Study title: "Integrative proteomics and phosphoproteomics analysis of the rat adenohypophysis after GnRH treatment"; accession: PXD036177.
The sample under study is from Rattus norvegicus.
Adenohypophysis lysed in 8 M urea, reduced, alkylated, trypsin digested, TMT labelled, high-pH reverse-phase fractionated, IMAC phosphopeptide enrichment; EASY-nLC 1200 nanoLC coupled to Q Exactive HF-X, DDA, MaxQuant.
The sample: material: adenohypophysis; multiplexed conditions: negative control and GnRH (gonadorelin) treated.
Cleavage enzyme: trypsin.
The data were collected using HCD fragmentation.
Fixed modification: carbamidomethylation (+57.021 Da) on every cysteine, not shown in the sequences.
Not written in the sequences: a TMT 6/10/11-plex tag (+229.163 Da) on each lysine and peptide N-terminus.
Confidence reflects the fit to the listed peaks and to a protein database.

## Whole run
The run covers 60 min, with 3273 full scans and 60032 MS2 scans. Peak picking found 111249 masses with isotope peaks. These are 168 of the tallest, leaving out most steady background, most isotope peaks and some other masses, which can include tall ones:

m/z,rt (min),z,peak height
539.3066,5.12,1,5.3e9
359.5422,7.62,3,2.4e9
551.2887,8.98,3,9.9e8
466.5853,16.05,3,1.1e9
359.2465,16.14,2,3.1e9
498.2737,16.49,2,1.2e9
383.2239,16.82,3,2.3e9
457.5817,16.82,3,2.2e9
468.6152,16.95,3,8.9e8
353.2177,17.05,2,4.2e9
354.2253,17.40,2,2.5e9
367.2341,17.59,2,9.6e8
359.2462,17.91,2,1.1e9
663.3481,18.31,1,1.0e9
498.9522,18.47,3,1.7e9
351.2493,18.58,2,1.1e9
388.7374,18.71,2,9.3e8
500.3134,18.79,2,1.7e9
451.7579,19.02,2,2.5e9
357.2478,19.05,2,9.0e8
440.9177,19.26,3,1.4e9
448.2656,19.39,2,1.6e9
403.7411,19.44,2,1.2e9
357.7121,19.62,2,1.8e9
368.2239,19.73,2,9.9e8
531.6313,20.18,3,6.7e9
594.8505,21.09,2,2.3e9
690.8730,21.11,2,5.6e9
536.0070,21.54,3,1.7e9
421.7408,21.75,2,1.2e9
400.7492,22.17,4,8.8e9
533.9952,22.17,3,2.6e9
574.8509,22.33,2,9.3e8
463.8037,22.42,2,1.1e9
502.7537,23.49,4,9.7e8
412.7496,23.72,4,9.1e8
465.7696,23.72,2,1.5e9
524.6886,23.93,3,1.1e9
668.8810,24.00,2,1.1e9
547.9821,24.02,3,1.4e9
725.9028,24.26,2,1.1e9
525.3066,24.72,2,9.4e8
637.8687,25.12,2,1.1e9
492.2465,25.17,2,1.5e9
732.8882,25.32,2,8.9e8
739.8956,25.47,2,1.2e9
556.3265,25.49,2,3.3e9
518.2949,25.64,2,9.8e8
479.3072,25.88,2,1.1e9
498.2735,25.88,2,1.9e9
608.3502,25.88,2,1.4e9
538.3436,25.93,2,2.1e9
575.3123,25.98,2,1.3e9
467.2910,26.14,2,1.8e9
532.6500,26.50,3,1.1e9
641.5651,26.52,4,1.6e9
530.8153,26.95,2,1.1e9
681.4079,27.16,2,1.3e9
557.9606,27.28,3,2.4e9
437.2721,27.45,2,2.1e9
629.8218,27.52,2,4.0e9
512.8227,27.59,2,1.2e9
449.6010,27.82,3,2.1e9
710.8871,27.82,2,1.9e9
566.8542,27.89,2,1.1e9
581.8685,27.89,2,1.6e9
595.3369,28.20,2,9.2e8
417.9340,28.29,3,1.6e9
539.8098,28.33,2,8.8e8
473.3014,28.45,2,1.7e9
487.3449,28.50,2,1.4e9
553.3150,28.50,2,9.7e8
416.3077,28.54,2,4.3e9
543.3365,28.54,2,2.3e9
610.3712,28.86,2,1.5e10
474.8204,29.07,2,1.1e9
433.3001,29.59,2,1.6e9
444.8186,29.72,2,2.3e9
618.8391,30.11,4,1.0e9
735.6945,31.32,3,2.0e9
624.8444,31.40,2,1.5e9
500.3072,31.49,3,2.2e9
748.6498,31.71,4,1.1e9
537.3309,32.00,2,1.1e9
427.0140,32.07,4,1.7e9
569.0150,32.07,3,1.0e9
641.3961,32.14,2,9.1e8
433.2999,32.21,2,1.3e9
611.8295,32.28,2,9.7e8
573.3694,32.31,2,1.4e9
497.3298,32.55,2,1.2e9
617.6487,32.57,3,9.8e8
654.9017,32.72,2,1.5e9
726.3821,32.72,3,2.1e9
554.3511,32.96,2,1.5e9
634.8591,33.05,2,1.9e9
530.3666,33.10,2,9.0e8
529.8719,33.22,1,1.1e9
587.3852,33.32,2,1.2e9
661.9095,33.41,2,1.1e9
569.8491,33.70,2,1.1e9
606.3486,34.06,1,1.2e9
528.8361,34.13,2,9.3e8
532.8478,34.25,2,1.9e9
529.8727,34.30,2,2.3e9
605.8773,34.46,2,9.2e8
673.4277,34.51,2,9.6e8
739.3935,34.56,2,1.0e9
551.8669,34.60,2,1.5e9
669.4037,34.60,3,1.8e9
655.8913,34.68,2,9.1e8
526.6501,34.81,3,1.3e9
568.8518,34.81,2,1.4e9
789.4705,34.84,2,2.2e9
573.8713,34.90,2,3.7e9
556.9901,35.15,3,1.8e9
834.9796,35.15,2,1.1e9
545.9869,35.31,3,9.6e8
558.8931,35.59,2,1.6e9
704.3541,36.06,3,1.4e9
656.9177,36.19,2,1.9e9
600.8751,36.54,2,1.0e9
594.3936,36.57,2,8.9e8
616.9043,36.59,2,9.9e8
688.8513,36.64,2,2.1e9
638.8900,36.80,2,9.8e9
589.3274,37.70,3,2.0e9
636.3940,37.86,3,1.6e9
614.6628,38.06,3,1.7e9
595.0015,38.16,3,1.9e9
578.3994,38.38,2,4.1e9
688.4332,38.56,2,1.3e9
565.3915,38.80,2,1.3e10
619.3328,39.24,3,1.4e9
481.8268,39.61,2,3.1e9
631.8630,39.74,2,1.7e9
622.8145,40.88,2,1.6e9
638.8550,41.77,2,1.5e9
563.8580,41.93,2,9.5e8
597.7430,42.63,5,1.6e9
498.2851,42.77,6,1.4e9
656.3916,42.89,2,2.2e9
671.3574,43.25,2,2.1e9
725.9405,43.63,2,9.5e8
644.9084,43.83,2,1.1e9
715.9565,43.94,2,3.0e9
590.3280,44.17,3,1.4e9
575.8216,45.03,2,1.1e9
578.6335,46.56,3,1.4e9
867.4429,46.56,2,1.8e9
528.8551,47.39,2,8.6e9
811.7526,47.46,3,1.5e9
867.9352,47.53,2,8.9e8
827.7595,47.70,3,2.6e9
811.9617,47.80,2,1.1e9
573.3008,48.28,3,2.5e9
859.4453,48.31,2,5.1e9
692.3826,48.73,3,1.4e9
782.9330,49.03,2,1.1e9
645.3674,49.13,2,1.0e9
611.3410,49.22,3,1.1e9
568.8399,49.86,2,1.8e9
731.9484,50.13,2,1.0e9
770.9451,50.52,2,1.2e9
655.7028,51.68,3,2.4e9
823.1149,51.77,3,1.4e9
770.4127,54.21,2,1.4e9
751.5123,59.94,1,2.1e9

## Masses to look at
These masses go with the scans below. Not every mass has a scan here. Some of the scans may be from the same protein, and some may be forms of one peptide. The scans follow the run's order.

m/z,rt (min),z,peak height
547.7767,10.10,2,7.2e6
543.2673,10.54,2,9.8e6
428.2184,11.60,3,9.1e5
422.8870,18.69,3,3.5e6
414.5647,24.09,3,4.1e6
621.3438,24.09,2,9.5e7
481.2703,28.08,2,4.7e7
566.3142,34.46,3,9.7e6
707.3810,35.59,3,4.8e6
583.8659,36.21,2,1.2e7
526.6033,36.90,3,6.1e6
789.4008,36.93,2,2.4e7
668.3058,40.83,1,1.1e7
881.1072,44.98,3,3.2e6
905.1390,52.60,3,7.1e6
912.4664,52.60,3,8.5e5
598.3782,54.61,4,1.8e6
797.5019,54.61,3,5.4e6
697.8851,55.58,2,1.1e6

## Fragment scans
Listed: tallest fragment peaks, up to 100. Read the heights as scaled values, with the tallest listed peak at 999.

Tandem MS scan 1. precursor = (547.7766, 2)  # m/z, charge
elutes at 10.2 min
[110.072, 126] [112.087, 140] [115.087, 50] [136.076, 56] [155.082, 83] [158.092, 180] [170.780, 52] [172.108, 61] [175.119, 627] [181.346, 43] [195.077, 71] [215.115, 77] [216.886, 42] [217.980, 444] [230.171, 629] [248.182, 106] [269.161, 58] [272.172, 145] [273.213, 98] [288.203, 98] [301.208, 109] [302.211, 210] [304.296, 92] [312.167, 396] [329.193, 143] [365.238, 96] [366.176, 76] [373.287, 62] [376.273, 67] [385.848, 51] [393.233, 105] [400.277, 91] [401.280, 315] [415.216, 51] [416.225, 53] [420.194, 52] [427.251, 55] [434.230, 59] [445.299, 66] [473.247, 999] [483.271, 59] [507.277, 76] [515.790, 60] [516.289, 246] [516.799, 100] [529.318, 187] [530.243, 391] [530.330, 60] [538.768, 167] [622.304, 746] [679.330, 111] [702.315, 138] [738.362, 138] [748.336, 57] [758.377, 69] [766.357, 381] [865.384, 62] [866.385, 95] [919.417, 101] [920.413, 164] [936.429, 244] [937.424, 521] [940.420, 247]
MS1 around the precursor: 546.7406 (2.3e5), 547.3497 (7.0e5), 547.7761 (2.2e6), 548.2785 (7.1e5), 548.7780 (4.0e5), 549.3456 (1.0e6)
Fragment assignments:
112.087 → imm R-NH3
136.076 → imm Y
155.082 → internal-PG
158.092 → y1-NH3
175.119 → y1
215.115 → y2-NH3
230.171 → intact tag
312.167 → y3-NH3
329.193 → y3
365.238 → a1
393.233 → b1
416.225 → y4
473.247 → y5
507.277 → b2
538.768 → parent-H2O 2+
622.304 → b3
679.330 → b4
702.315 → y7
738.362 → a5
766.357 → b5
Proposed peptide: YNDGSPGR
Certainty: 0.99

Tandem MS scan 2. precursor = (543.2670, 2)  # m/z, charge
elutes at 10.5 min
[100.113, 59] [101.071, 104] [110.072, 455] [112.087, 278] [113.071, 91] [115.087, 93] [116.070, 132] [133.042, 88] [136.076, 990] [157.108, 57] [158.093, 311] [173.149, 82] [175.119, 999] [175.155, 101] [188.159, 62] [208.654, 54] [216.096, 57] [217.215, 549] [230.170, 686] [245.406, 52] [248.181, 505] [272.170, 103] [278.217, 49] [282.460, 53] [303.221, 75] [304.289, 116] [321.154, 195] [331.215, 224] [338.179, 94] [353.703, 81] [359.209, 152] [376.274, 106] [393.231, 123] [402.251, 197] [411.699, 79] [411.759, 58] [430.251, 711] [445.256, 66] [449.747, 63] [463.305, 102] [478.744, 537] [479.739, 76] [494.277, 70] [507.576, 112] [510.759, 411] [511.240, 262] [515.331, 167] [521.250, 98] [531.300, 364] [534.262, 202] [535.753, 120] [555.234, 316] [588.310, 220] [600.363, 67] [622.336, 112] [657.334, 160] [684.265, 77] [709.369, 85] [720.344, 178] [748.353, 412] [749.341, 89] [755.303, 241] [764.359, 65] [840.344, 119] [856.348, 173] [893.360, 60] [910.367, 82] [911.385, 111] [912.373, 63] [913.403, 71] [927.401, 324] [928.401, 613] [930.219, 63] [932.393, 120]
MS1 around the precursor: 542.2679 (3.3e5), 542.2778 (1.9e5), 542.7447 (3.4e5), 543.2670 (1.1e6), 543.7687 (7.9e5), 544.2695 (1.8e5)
Fragment assignments:
112.087 → imm R-NH3
133.042 → imm C(cam)
136.076 → imm Y
157.108 → y1-H2O
158.093 → y1-NH3
175.119 → y1
230.170 → intact tag
303.221 → a1
321.154 → y2-NH3
331.215 → b1
338.179 → y2
402.251 → b2
531.300 → b3
534.262 → parent-H2O 2+
555.234 → y4
588.310 → b4
684.265 → y5
720.344 → a5
748.353 → b5
755.303 → y6
Proposed peptide: TAEGCYR
Certainty: 0.99

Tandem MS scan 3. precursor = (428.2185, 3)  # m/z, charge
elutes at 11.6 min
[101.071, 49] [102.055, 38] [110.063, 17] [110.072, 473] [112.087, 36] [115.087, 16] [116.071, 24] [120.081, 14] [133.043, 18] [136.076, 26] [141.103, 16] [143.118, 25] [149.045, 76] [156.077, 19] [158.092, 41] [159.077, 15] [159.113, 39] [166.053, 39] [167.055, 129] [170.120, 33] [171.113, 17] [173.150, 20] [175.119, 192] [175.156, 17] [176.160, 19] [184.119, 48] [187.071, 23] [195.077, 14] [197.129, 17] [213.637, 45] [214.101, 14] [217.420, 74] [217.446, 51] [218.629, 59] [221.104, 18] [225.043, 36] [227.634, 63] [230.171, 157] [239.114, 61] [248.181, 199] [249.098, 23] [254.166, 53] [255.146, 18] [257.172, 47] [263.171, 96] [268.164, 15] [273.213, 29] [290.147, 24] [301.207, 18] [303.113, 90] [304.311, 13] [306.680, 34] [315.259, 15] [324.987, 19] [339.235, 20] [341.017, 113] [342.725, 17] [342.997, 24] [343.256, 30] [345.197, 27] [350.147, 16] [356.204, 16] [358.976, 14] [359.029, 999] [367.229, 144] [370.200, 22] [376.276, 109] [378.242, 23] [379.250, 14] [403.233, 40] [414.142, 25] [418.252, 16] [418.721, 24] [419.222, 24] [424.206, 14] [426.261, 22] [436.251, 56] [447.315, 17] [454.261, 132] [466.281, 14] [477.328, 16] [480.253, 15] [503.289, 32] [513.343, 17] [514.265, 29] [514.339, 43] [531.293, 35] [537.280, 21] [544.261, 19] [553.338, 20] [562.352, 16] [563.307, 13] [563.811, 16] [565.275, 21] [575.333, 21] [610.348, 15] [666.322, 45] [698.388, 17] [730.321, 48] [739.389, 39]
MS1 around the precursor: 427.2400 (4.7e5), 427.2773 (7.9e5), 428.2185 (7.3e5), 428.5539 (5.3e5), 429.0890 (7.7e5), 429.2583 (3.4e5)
Fragment assignments:
101.071 → imm Q
102.055 → imm E
110.072 → imm H
166.053 → y1
184.119 → b1 2+
218.629 → b2-H2O 2+
227.634 → b2 2+
230.171 → intact tag
239.114 → y2-CH4SO
268.164 → b3-H2O 2+
303.113 → y2
339.235 → a1
367.229 → b1
370.200 → b5 2+
414.142 → y3-NH3
426.261 → a2
436.251 → b2-H2O
454.261 → b2
544.261 → y4
610.348 → b4
666.322 → y6-CH4SO
730.321 → y6
739.389 → b5
Proposed peptide: HSVGELQHM[Oxidation]
Certainty: 0.95

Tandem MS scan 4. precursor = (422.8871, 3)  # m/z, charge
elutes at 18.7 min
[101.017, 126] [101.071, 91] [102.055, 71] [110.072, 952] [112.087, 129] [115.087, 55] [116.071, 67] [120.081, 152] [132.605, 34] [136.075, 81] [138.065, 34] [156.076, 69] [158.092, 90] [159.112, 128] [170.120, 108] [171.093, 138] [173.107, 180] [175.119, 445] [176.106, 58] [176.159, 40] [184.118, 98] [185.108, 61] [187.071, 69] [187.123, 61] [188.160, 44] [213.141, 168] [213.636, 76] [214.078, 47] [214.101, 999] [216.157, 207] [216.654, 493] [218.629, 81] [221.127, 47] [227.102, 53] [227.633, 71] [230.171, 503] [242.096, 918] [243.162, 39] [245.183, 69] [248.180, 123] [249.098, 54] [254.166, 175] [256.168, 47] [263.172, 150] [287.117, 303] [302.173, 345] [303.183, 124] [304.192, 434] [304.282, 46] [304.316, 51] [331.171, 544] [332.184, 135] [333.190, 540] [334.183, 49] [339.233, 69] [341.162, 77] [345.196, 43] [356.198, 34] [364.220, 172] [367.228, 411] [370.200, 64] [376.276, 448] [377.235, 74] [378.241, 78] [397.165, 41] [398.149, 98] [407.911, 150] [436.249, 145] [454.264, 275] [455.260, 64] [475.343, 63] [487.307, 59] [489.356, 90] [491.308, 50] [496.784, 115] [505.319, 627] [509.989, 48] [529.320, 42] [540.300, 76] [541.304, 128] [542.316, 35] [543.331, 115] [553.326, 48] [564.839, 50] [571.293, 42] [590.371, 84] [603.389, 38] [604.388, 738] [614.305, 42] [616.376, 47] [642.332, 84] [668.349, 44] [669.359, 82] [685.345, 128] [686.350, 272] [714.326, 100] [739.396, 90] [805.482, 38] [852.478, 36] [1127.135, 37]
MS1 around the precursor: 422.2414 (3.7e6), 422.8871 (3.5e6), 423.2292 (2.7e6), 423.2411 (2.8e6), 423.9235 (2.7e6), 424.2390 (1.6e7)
Fragment assignments:
101.071 → imm Q
102.055 → imm E
110.072 → imm H
184.118 → b1 2+
218.629 → b2-H2O 2+
227.633 → b2 2+
230.171 → intact tag
287.117 → y2
339.233 → a1
367.228 → b1
370.200 → b5 2+
397.165 → y3-H2O
398.149 → y3-NH3
436.249 → b2-H2O
454.264 → b2
553.326 → b3
714.326 → y6
739.396 → b5
852.478 → b6
Proposed peptide: HSVGELQHM
Certainty: 0.45

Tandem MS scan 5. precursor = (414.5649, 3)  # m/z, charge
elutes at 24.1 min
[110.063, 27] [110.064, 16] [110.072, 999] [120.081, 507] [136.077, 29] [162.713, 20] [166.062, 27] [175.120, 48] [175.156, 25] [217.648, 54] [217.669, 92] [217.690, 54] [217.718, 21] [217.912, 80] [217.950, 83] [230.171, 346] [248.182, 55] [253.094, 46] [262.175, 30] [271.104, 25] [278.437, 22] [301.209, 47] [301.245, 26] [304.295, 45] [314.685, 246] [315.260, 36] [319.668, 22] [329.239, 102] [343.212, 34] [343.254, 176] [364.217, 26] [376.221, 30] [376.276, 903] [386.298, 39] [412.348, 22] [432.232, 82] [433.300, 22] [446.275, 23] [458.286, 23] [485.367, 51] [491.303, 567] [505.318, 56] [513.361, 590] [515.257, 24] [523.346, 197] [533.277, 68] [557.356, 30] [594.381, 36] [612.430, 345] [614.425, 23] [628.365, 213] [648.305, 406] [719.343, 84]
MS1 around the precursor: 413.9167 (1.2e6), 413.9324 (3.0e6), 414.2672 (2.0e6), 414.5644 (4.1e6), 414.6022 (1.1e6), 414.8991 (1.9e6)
Fragment assignments:
120.081 → imm F
230.171 → intact tag
262.175 → y2 2+
376.276 → y1
432.232 → b2
523.346 → y2
533.277 → b3
594.381 → y3
648.305 → b4
719.343 → b5
Proposed peptide: SDTDAFK
Certainty: 0.98

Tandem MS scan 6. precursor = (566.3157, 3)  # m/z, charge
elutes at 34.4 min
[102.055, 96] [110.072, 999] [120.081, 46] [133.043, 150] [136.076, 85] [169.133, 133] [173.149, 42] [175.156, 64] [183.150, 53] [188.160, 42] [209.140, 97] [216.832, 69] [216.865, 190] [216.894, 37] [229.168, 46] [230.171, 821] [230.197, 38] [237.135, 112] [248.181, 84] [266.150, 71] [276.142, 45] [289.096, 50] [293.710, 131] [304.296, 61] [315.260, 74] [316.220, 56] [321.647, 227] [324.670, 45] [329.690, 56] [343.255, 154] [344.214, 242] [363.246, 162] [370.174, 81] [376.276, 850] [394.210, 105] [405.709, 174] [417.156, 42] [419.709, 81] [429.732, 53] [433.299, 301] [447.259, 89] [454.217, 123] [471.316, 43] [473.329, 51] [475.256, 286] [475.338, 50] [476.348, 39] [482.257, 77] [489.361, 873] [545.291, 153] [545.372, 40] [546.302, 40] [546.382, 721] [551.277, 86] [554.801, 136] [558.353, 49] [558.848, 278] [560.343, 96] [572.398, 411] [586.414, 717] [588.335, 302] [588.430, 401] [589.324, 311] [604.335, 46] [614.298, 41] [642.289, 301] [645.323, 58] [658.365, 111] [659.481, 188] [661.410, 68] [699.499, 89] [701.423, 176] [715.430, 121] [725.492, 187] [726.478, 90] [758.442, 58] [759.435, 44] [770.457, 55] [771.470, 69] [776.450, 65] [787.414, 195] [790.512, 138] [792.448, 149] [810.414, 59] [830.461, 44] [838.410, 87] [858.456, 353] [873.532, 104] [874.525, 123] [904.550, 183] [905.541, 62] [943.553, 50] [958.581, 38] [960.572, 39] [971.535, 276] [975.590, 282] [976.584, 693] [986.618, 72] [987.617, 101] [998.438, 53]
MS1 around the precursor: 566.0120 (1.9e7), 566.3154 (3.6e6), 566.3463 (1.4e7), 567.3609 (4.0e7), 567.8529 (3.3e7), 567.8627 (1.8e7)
Fragment assignments:
110.072 → imm H
133.043 → imm C(cam)
230.171 → intact tag
293.710 → y3 2+
321.647 → b3 2+
370.174 → b4 2+
376.276 → y1
419.709 → b5 2+
482.257 → b2
489.361 → y2
586.414 → y3
614.298 → a3
642.289 → b3
699.499 → y4
810.414 → a5
838.410 → b5
998.438 → b6
Proposed peptide: HDCPVCLPLK
Certainty: 0.99
Likely also present: GSGNLEAIHVIK (3+, m/z 566.01): b4 545.291, y3 588.430, y4 725.492, b6 787.414, b7 858.456, b8 971.535

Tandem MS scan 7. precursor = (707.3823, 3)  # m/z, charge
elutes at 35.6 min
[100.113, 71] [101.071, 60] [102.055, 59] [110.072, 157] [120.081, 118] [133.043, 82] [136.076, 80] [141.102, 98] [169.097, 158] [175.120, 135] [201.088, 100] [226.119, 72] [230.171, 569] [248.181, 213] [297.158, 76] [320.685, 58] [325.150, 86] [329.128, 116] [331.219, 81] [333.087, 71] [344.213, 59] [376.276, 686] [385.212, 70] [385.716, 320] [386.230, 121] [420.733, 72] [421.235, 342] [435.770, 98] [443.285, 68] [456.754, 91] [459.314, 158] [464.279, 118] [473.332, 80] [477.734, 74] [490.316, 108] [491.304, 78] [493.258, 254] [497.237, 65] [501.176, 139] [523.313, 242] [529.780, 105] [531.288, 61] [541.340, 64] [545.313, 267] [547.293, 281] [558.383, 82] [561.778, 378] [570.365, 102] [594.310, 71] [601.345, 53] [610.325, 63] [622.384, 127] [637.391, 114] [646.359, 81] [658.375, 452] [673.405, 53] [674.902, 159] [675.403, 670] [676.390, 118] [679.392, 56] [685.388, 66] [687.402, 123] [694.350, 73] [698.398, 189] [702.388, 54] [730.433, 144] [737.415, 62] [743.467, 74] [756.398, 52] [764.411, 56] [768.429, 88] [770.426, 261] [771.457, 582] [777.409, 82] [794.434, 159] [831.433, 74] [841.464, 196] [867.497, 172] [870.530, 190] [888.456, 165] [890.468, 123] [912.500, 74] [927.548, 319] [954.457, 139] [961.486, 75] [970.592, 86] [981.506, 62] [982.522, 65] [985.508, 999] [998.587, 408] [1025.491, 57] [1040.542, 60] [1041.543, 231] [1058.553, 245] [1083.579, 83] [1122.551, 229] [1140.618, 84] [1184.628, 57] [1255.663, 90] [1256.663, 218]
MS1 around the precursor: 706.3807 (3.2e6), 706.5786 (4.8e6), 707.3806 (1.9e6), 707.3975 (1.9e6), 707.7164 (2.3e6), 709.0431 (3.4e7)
Fragment assignments:
133.043 → imm C(cam)
226.119 → internal-GAP
230.171 → intact tag
297.158 → internal-GAPA
329.128 → internal-PAC
333.087 → internal-CGD
344.213 → b1
376.276 → y1
443.285 → b2
459.314 → y2-CH4SO
477.734 → y6 2+
501.176 → internal-PACGD
523.313 → y2
529.780 → y8-CH4SO 2+
558.383 → y3-CH4SO
561.778 → y8 2+
601.345 → b4
622.384 → y3
658.375 → b5
673.405 → y4-CH4SO
730.433 → y5-CH4SO
737.415 → y4
743.467 → a6
771.457 → b6
777.409 → y5-NH3
794.434 → y5
870.530 → b7
890.468 → y6-CH4SO
927.548 → b8
954.457 → y6
970.592 → a9
998.587 → b9
1025.491 → y7
1058.553 → y8-CH4SO
1122.551 → y8
Proposed peptide: NVGTGLVGAPACGDVM[Oxidation]K
Certainty: 0.99
Likely also present: TTDVMFGGK (2+, m/z 707.40): y3 490.316, b3 547.293, y4 637.391, b4 646.359, y5 768.429, y6 867.497, y7 982.522, y8 1083.579

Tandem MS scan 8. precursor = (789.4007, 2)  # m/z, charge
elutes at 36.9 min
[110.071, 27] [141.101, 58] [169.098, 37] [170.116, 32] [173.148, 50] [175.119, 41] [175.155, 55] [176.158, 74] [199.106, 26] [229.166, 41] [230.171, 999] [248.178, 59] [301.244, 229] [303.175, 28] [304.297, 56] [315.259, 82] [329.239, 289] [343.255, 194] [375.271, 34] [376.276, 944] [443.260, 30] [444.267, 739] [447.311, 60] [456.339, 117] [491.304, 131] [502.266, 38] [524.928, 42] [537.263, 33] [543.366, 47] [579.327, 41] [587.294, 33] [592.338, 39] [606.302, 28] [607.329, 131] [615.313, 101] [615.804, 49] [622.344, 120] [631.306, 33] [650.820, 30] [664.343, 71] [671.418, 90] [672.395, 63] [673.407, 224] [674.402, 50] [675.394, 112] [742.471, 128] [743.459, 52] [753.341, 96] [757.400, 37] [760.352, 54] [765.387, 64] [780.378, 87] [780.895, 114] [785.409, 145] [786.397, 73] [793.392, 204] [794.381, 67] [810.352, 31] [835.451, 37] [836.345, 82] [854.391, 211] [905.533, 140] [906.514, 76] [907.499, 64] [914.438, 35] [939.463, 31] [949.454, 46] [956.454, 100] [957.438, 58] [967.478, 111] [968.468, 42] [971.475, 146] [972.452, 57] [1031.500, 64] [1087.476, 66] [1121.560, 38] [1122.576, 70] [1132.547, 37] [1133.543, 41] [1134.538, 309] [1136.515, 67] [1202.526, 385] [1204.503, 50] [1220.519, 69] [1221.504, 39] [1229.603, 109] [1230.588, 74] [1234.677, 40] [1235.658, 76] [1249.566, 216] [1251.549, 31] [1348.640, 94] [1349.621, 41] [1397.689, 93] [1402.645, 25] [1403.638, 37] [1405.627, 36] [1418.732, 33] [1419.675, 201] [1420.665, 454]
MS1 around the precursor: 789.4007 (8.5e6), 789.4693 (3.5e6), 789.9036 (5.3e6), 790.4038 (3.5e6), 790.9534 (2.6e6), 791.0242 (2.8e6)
Fragment assignments:
230.171 → intact tag
301.244 → a1
329.239 → b1
376.276 → y1
444.267 → b2
491.304 → y2
607.329 → b3
622.344 → y3
780.895 → parent-NH3 2+
785.409 → y4
793.392 → b5
956.454 → b6
971.475 → y6
1134.538 → y7
1202.526 → b8
1249.566 → y8
Proposed peptide: VDYGEYMDK
Certainty: 0.99

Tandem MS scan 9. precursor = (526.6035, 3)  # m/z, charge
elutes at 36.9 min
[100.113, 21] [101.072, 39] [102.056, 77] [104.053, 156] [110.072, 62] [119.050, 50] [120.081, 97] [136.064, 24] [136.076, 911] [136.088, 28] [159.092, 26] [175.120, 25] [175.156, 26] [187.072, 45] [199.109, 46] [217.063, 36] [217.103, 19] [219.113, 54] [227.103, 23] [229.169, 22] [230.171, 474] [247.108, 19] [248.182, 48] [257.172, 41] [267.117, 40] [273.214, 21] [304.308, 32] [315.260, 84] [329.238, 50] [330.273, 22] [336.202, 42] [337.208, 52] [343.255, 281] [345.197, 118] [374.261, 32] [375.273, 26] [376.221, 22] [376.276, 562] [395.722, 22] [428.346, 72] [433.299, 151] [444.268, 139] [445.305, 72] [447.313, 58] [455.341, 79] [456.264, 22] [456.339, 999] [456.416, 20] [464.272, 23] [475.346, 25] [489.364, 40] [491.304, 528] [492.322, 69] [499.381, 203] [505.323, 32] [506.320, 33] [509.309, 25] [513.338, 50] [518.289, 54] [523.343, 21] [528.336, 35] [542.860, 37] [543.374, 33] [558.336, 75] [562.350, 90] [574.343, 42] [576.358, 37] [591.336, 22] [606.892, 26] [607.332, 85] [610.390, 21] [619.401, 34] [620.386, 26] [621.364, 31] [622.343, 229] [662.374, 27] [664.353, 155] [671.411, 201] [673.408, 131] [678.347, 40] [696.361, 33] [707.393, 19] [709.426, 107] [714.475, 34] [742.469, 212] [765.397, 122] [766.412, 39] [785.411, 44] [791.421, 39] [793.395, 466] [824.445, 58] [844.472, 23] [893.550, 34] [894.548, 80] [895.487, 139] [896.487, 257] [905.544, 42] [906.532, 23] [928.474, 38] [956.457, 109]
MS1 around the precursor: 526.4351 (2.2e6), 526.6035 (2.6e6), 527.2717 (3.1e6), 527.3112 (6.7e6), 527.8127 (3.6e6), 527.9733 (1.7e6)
The same neutral mass as scan 8, in a different charge state and at about the same time. Shared peaks include that scan's b2, b3, b5, b6, y1, y2, y3 and y4.
Fragment assignments:
102.056 → imm E
104.053 → imm M
136.076 → imm Y
230.171 → intact tag
329.238 → b1
376.276 → y1
444.268 → b2
491.304 → y2
607.332 → b3
622.343 → y3
664.353 → b4
765.397 → a5
785.411 → y4
793.395 → b5
956.457 → b6
Proposed peptide: VDYGEYMDK
Certainty: 0.99
Likely also present: IISQAYPEAK (3+, m/z 526.65): y2 447.313, b2 456.339, b3 543.374, y3 576.358, y4 673.408, b5 742.469

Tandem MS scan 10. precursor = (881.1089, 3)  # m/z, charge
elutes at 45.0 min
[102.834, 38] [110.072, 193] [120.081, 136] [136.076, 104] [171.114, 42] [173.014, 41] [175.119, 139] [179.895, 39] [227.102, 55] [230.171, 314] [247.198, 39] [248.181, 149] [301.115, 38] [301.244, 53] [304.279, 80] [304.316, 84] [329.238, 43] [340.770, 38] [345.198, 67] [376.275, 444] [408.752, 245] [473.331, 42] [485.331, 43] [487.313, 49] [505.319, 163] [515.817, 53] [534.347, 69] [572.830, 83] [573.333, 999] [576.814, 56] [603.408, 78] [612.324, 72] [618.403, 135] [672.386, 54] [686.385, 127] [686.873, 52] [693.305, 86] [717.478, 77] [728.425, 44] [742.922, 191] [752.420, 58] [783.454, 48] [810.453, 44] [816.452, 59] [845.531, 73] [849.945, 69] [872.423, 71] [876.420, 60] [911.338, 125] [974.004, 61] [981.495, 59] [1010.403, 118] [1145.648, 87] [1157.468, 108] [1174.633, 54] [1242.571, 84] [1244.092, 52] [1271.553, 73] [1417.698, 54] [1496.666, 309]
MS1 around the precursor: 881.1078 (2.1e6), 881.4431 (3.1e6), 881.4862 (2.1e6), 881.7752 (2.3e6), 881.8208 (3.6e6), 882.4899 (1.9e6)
Fragment assignments:
120.081 → imm F
175.119 → y1
227.102 → internal-PE
230.171 → intact tag
408.752 → b3 2+
515.817 → b5 2+
573.333 → b6 2+
686.385 → b8 2+
742.922 → b9 2+
816.452 → b10 2+
911.338 → y7
1010.403 → y8
1145.648 → b6
1157.468 → y9
1496.666 → y12
Proposed peptide: KNDTLDPELFVECTECGR
Certainty: 0.90

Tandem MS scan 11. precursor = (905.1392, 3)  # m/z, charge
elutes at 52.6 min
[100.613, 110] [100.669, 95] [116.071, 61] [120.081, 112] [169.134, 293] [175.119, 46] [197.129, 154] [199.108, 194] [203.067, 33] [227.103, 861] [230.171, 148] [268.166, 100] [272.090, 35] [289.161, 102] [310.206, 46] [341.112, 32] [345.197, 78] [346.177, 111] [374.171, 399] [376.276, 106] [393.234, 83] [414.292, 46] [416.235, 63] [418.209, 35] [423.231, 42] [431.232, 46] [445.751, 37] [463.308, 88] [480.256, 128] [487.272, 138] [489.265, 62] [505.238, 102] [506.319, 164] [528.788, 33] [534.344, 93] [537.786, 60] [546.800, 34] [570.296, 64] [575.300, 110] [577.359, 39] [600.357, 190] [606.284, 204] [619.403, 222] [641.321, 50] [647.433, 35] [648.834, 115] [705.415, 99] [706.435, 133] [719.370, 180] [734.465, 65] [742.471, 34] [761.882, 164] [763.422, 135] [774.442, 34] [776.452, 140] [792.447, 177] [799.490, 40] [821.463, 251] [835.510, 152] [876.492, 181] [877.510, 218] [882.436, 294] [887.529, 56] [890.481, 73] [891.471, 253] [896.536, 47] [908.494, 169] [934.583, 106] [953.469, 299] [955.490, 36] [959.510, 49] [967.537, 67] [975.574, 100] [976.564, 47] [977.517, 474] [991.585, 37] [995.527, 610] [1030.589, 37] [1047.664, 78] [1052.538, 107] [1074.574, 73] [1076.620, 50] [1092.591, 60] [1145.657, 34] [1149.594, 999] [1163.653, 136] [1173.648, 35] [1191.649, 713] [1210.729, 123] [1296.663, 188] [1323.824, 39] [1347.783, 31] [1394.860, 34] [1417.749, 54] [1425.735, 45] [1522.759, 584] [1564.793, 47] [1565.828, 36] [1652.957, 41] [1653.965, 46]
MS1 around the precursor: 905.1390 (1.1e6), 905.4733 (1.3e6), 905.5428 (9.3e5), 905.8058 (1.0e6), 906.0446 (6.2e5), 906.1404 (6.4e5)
Fragment assignments:
120.081 → imm F
169.134 → internal-PV-CO
175.119 → y1
197.129 → internal-PV
199.108 → internal-PE-CO
203.067 → internal-SD
227.103 → internal-PE
230.171 → intact tag
268.166 → internal-PVA
289.161 → y2
374.171 → internal-PEF
393.234 → b1
418.209 → y3
431.232 → internal-PVAY
505.238 → y4
506.319 → b2
570.296 → internal-PVPEF
575.300 → y10 2+
606.284 → y5
619.403 → b3
648.834 → y11 2+
706.435 → b4
719.370 → y6
761.882 → y13 2+
821.463 → b5
882.436 → y7
890.481 → b6-H2O
908.494 → b6
953.469 → y8
967.537 → a7
977.517 → b7-H2O
995.527 → b7
1052.538 → y9
1074.574 → b8-H2O
1149.594 → y10
1173.648 → b9-H2O
1191.649 → b9
1296.663 → y11
1417.749 → b11
1522.759 → y13
Proposed peptide: YILSDSSPVPEFPVAYLTSENR
Certainty: 0.99
Likely also present: DAAIYLVTSLASK (2+, m/z 905.54): y1 376.276, b2 416.235, y2 463.308, b3 487.272, y3 534.344, b4 600.357, y4 647.433, y5 734.465, b5 763.422, y6 835.510, y7 934.583, b7 975.574, y8 1047.664, b8 1076.620, b9 1163.653, y9 1210.729, b11 1347.783

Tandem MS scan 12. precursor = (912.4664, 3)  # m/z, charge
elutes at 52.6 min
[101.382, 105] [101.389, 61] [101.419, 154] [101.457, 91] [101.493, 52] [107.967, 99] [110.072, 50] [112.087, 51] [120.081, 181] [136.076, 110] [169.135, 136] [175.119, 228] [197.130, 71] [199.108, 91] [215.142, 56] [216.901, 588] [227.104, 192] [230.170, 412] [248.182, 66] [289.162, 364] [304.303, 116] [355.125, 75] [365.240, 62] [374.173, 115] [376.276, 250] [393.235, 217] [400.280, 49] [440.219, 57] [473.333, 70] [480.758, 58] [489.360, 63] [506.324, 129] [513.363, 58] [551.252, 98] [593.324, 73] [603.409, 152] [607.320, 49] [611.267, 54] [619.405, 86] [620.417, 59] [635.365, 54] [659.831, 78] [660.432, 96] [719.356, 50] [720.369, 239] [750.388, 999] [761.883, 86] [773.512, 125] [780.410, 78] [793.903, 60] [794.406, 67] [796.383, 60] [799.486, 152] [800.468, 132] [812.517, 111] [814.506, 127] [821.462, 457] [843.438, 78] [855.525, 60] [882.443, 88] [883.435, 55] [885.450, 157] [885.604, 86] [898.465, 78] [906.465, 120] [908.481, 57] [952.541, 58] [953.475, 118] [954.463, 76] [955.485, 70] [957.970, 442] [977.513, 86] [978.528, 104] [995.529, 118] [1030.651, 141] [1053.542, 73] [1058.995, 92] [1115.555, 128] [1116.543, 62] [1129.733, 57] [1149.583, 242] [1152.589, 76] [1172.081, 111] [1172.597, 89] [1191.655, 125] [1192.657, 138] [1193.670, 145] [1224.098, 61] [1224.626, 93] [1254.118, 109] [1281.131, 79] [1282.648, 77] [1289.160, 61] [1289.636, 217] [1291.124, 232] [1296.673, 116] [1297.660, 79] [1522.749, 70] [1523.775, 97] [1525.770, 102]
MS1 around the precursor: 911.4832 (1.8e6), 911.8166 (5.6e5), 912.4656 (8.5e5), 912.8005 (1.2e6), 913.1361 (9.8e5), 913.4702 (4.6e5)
Compared with scan 11, the neutral mass is about 21.98 Da heavier. Recurring here: that scan's b9, y1, y2, y6, y7, y8, y10 and y11.
Fragment assignments:
112.087 → imm R-NH3
120.081 → imm F
136.076 → imm Y
175.119 → y1
230.170 → intact tag
289.162 → y2
365.240 → a1
393.235 → b1
506.324 → b2
619.405 → b3
719.356 → y6
821.462 → b5
882.443 → y7
906.465 → parent-H2O 3+
908.481 → b6
953.475 → y8
957.970 → y17 2+
977.513 → b7-H2O
995.529 → b7
1058.995 → y19 2+
1115.555 → y20 2+
1149.583 → y10
1172.081 → y21 2+
1191.655 → b9
1192.657 → b9 isotope
1193.670 → b9 2nd isotope
1296.673 → y11
Proposed peptide: YILSDSSPVPEFPVAYLTSENR and a sodium ion in place of a proton (+21.982 Da), position not fixed by the fragments
Certainty: 0.90

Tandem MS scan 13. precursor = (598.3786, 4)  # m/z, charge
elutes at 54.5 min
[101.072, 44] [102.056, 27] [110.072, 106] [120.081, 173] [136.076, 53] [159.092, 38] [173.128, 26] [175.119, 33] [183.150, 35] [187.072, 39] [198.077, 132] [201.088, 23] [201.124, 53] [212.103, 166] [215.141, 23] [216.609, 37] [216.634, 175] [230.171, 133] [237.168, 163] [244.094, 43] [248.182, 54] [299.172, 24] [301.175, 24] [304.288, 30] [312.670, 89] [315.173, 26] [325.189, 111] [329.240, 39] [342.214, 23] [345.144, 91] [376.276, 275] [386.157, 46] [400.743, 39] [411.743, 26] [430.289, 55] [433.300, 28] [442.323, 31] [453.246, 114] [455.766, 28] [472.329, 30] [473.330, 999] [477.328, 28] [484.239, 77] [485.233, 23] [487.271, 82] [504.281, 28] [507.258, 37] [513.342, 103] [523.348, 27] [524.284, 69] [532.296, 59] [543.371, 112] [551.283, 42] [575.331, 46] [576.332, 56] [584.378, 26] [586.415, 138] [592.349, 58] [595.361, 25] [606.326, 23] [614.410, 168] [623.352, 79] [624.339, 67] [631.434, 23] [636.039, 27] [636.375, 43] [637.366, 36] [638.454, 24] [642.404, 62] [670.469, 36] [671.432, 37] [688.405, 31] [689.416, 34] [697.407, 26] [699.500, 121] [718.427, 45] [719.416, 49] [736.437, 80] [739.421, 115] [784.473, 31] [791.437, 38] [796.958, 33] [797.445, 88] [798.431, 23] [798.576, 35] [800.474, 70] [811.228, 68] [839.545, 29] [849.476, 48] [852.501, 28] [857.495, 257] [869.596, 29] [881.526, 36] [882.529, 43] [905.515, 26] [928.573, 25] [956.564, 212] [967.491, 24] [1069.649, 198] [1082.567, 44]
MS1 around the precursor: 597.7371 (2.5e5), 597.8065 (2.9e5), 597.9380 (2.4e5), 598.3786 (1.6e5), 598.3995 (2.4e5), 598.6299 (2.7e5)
Fragment assignments:
101.072 → imm Q
230.171 → intact tag
237.168 → y2 2+
244.094 → internal-Q[Deamidated]GG
299.172 → internal-QAV
325.189 → internal-LPN
329.240 → b1
376.276 → y1
430.289 → b2
453.246 → internal-PNIQ
473.330 → y2
524.284 → internal-PNIQA
543.371 → b3
586.415 → y3
614.410 → b4
623.352 → internal-PNIQAV
699.500 → y4
798.576 → y5
800.474 → b6
857.495 → b7
869.596 → y6
928.573 → a8
956.564 → b8
1069.649 → b9
Proposed peptide: VTIAQ[Deamidated]GGVLPNIQAVLLPK
Certainty: 0.95

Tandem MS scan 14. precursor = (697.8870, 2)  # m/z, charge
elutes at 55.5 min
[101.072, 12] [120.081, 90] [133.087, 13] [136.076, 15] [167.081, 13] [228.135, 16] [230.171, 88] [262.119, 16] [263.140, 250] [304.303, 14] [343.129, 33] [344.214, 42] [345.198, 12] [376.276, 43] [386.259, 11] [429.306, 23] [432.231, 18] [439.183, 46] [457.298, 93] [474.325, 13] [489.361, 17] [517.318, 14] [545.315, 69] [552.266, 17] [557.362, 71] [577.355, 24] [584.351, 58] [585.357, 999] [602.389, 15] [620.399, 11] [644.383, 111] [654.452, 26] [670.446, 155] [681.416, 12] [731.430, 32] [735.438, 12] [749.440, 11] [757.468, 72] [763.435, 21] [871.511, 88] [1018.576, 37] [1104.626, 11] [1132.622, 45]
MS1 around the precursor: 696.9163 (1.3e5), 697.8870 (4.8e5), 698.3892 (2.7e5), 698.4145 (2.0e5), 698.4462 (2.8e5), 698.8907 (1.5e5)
Fragment assignments:
120.081 → imm F
230.171 → intact tag
263.140 → y2
345.198 → b1
432.231 → b2
517.318 → a3
545.315 → b3
644.383 → b4
757.468 → b5
871.511 → b6
1018.576 → b7
1104.626 → a8
1132.622 → b8
Proposed peptide: DSIVLNFNPF
Certainty: 0.90

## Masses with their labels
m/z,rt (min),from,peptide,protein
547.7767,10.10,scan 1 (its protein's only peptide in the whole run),YNDGSPGR,Slc44a1 (rests on one peptide)
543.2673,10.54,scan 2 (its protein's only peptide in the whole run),TAEGCYR,Gba2 (rests on one peptide)
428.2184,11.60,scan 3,HSVGELQHM[Oxidation],Cpt2
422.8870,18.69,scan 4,HSVGELQHM (only a guess),"Cpt2, if the peptide is right"
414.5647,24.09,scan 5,SDTDAFK,Cpt2
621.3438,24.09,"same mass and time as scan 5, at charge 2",SDTDAFK,Cpt2
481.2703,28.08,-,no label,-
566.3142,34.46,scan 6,HDCPVCLPLK,Ep300
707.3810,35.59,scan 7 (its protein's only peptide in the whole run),NVGTGLVGAPACGDVM[Oxidation]K,Iscu (rests on one peptide)
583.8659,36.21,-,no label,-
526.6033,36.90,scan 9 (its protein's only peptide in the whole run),VDYGEYMDK,Ssbp1 (rests on one peptide)
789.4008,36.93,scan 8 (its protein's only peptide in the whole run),VDYGEYMDK,Ssbp1 (rests on one peptide)
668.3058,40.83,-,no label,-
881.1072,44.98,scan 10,KNDTLDPELFVECTECGR,Ep300
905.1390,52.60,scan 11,YILSDSSPVPEFPVAYLTSENR,Cpt2
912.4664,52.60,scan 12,"YILSDSSPVPEFPVAYLTSENR plus a sodium ion in place of a proton (+21.982 Da), site not determined",Cpt2
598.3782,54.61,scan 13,VTIAQ[Deamidated]GGVLPNIQAVLLPK,H2ax (or a close relative)
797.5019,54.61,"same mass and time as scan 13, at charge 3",VTIAQ[Deamidated]GGVLPNIQAVLLPK,H2ax (or a close relative)
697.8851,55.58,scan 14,DSIVLNFNPF,Cpt2

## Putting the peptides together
- Scans 3, 5, 11, 12 and 14: 4 peptides of Carnitine O-palmitoyltransferase 2, mitochondrial (Cpt2, P18886). These scans cover residues 125-134, 183-189, 275-296 and 523-531 of its 658 residues. Scan 4 may belong here too.
- Scans 6 and 10: 2 peptides of histone acetyltransferase (Ep300, A0ABK0LGW0). These scans cover residues 410-419 and 1243-1260 of its 2423 residues.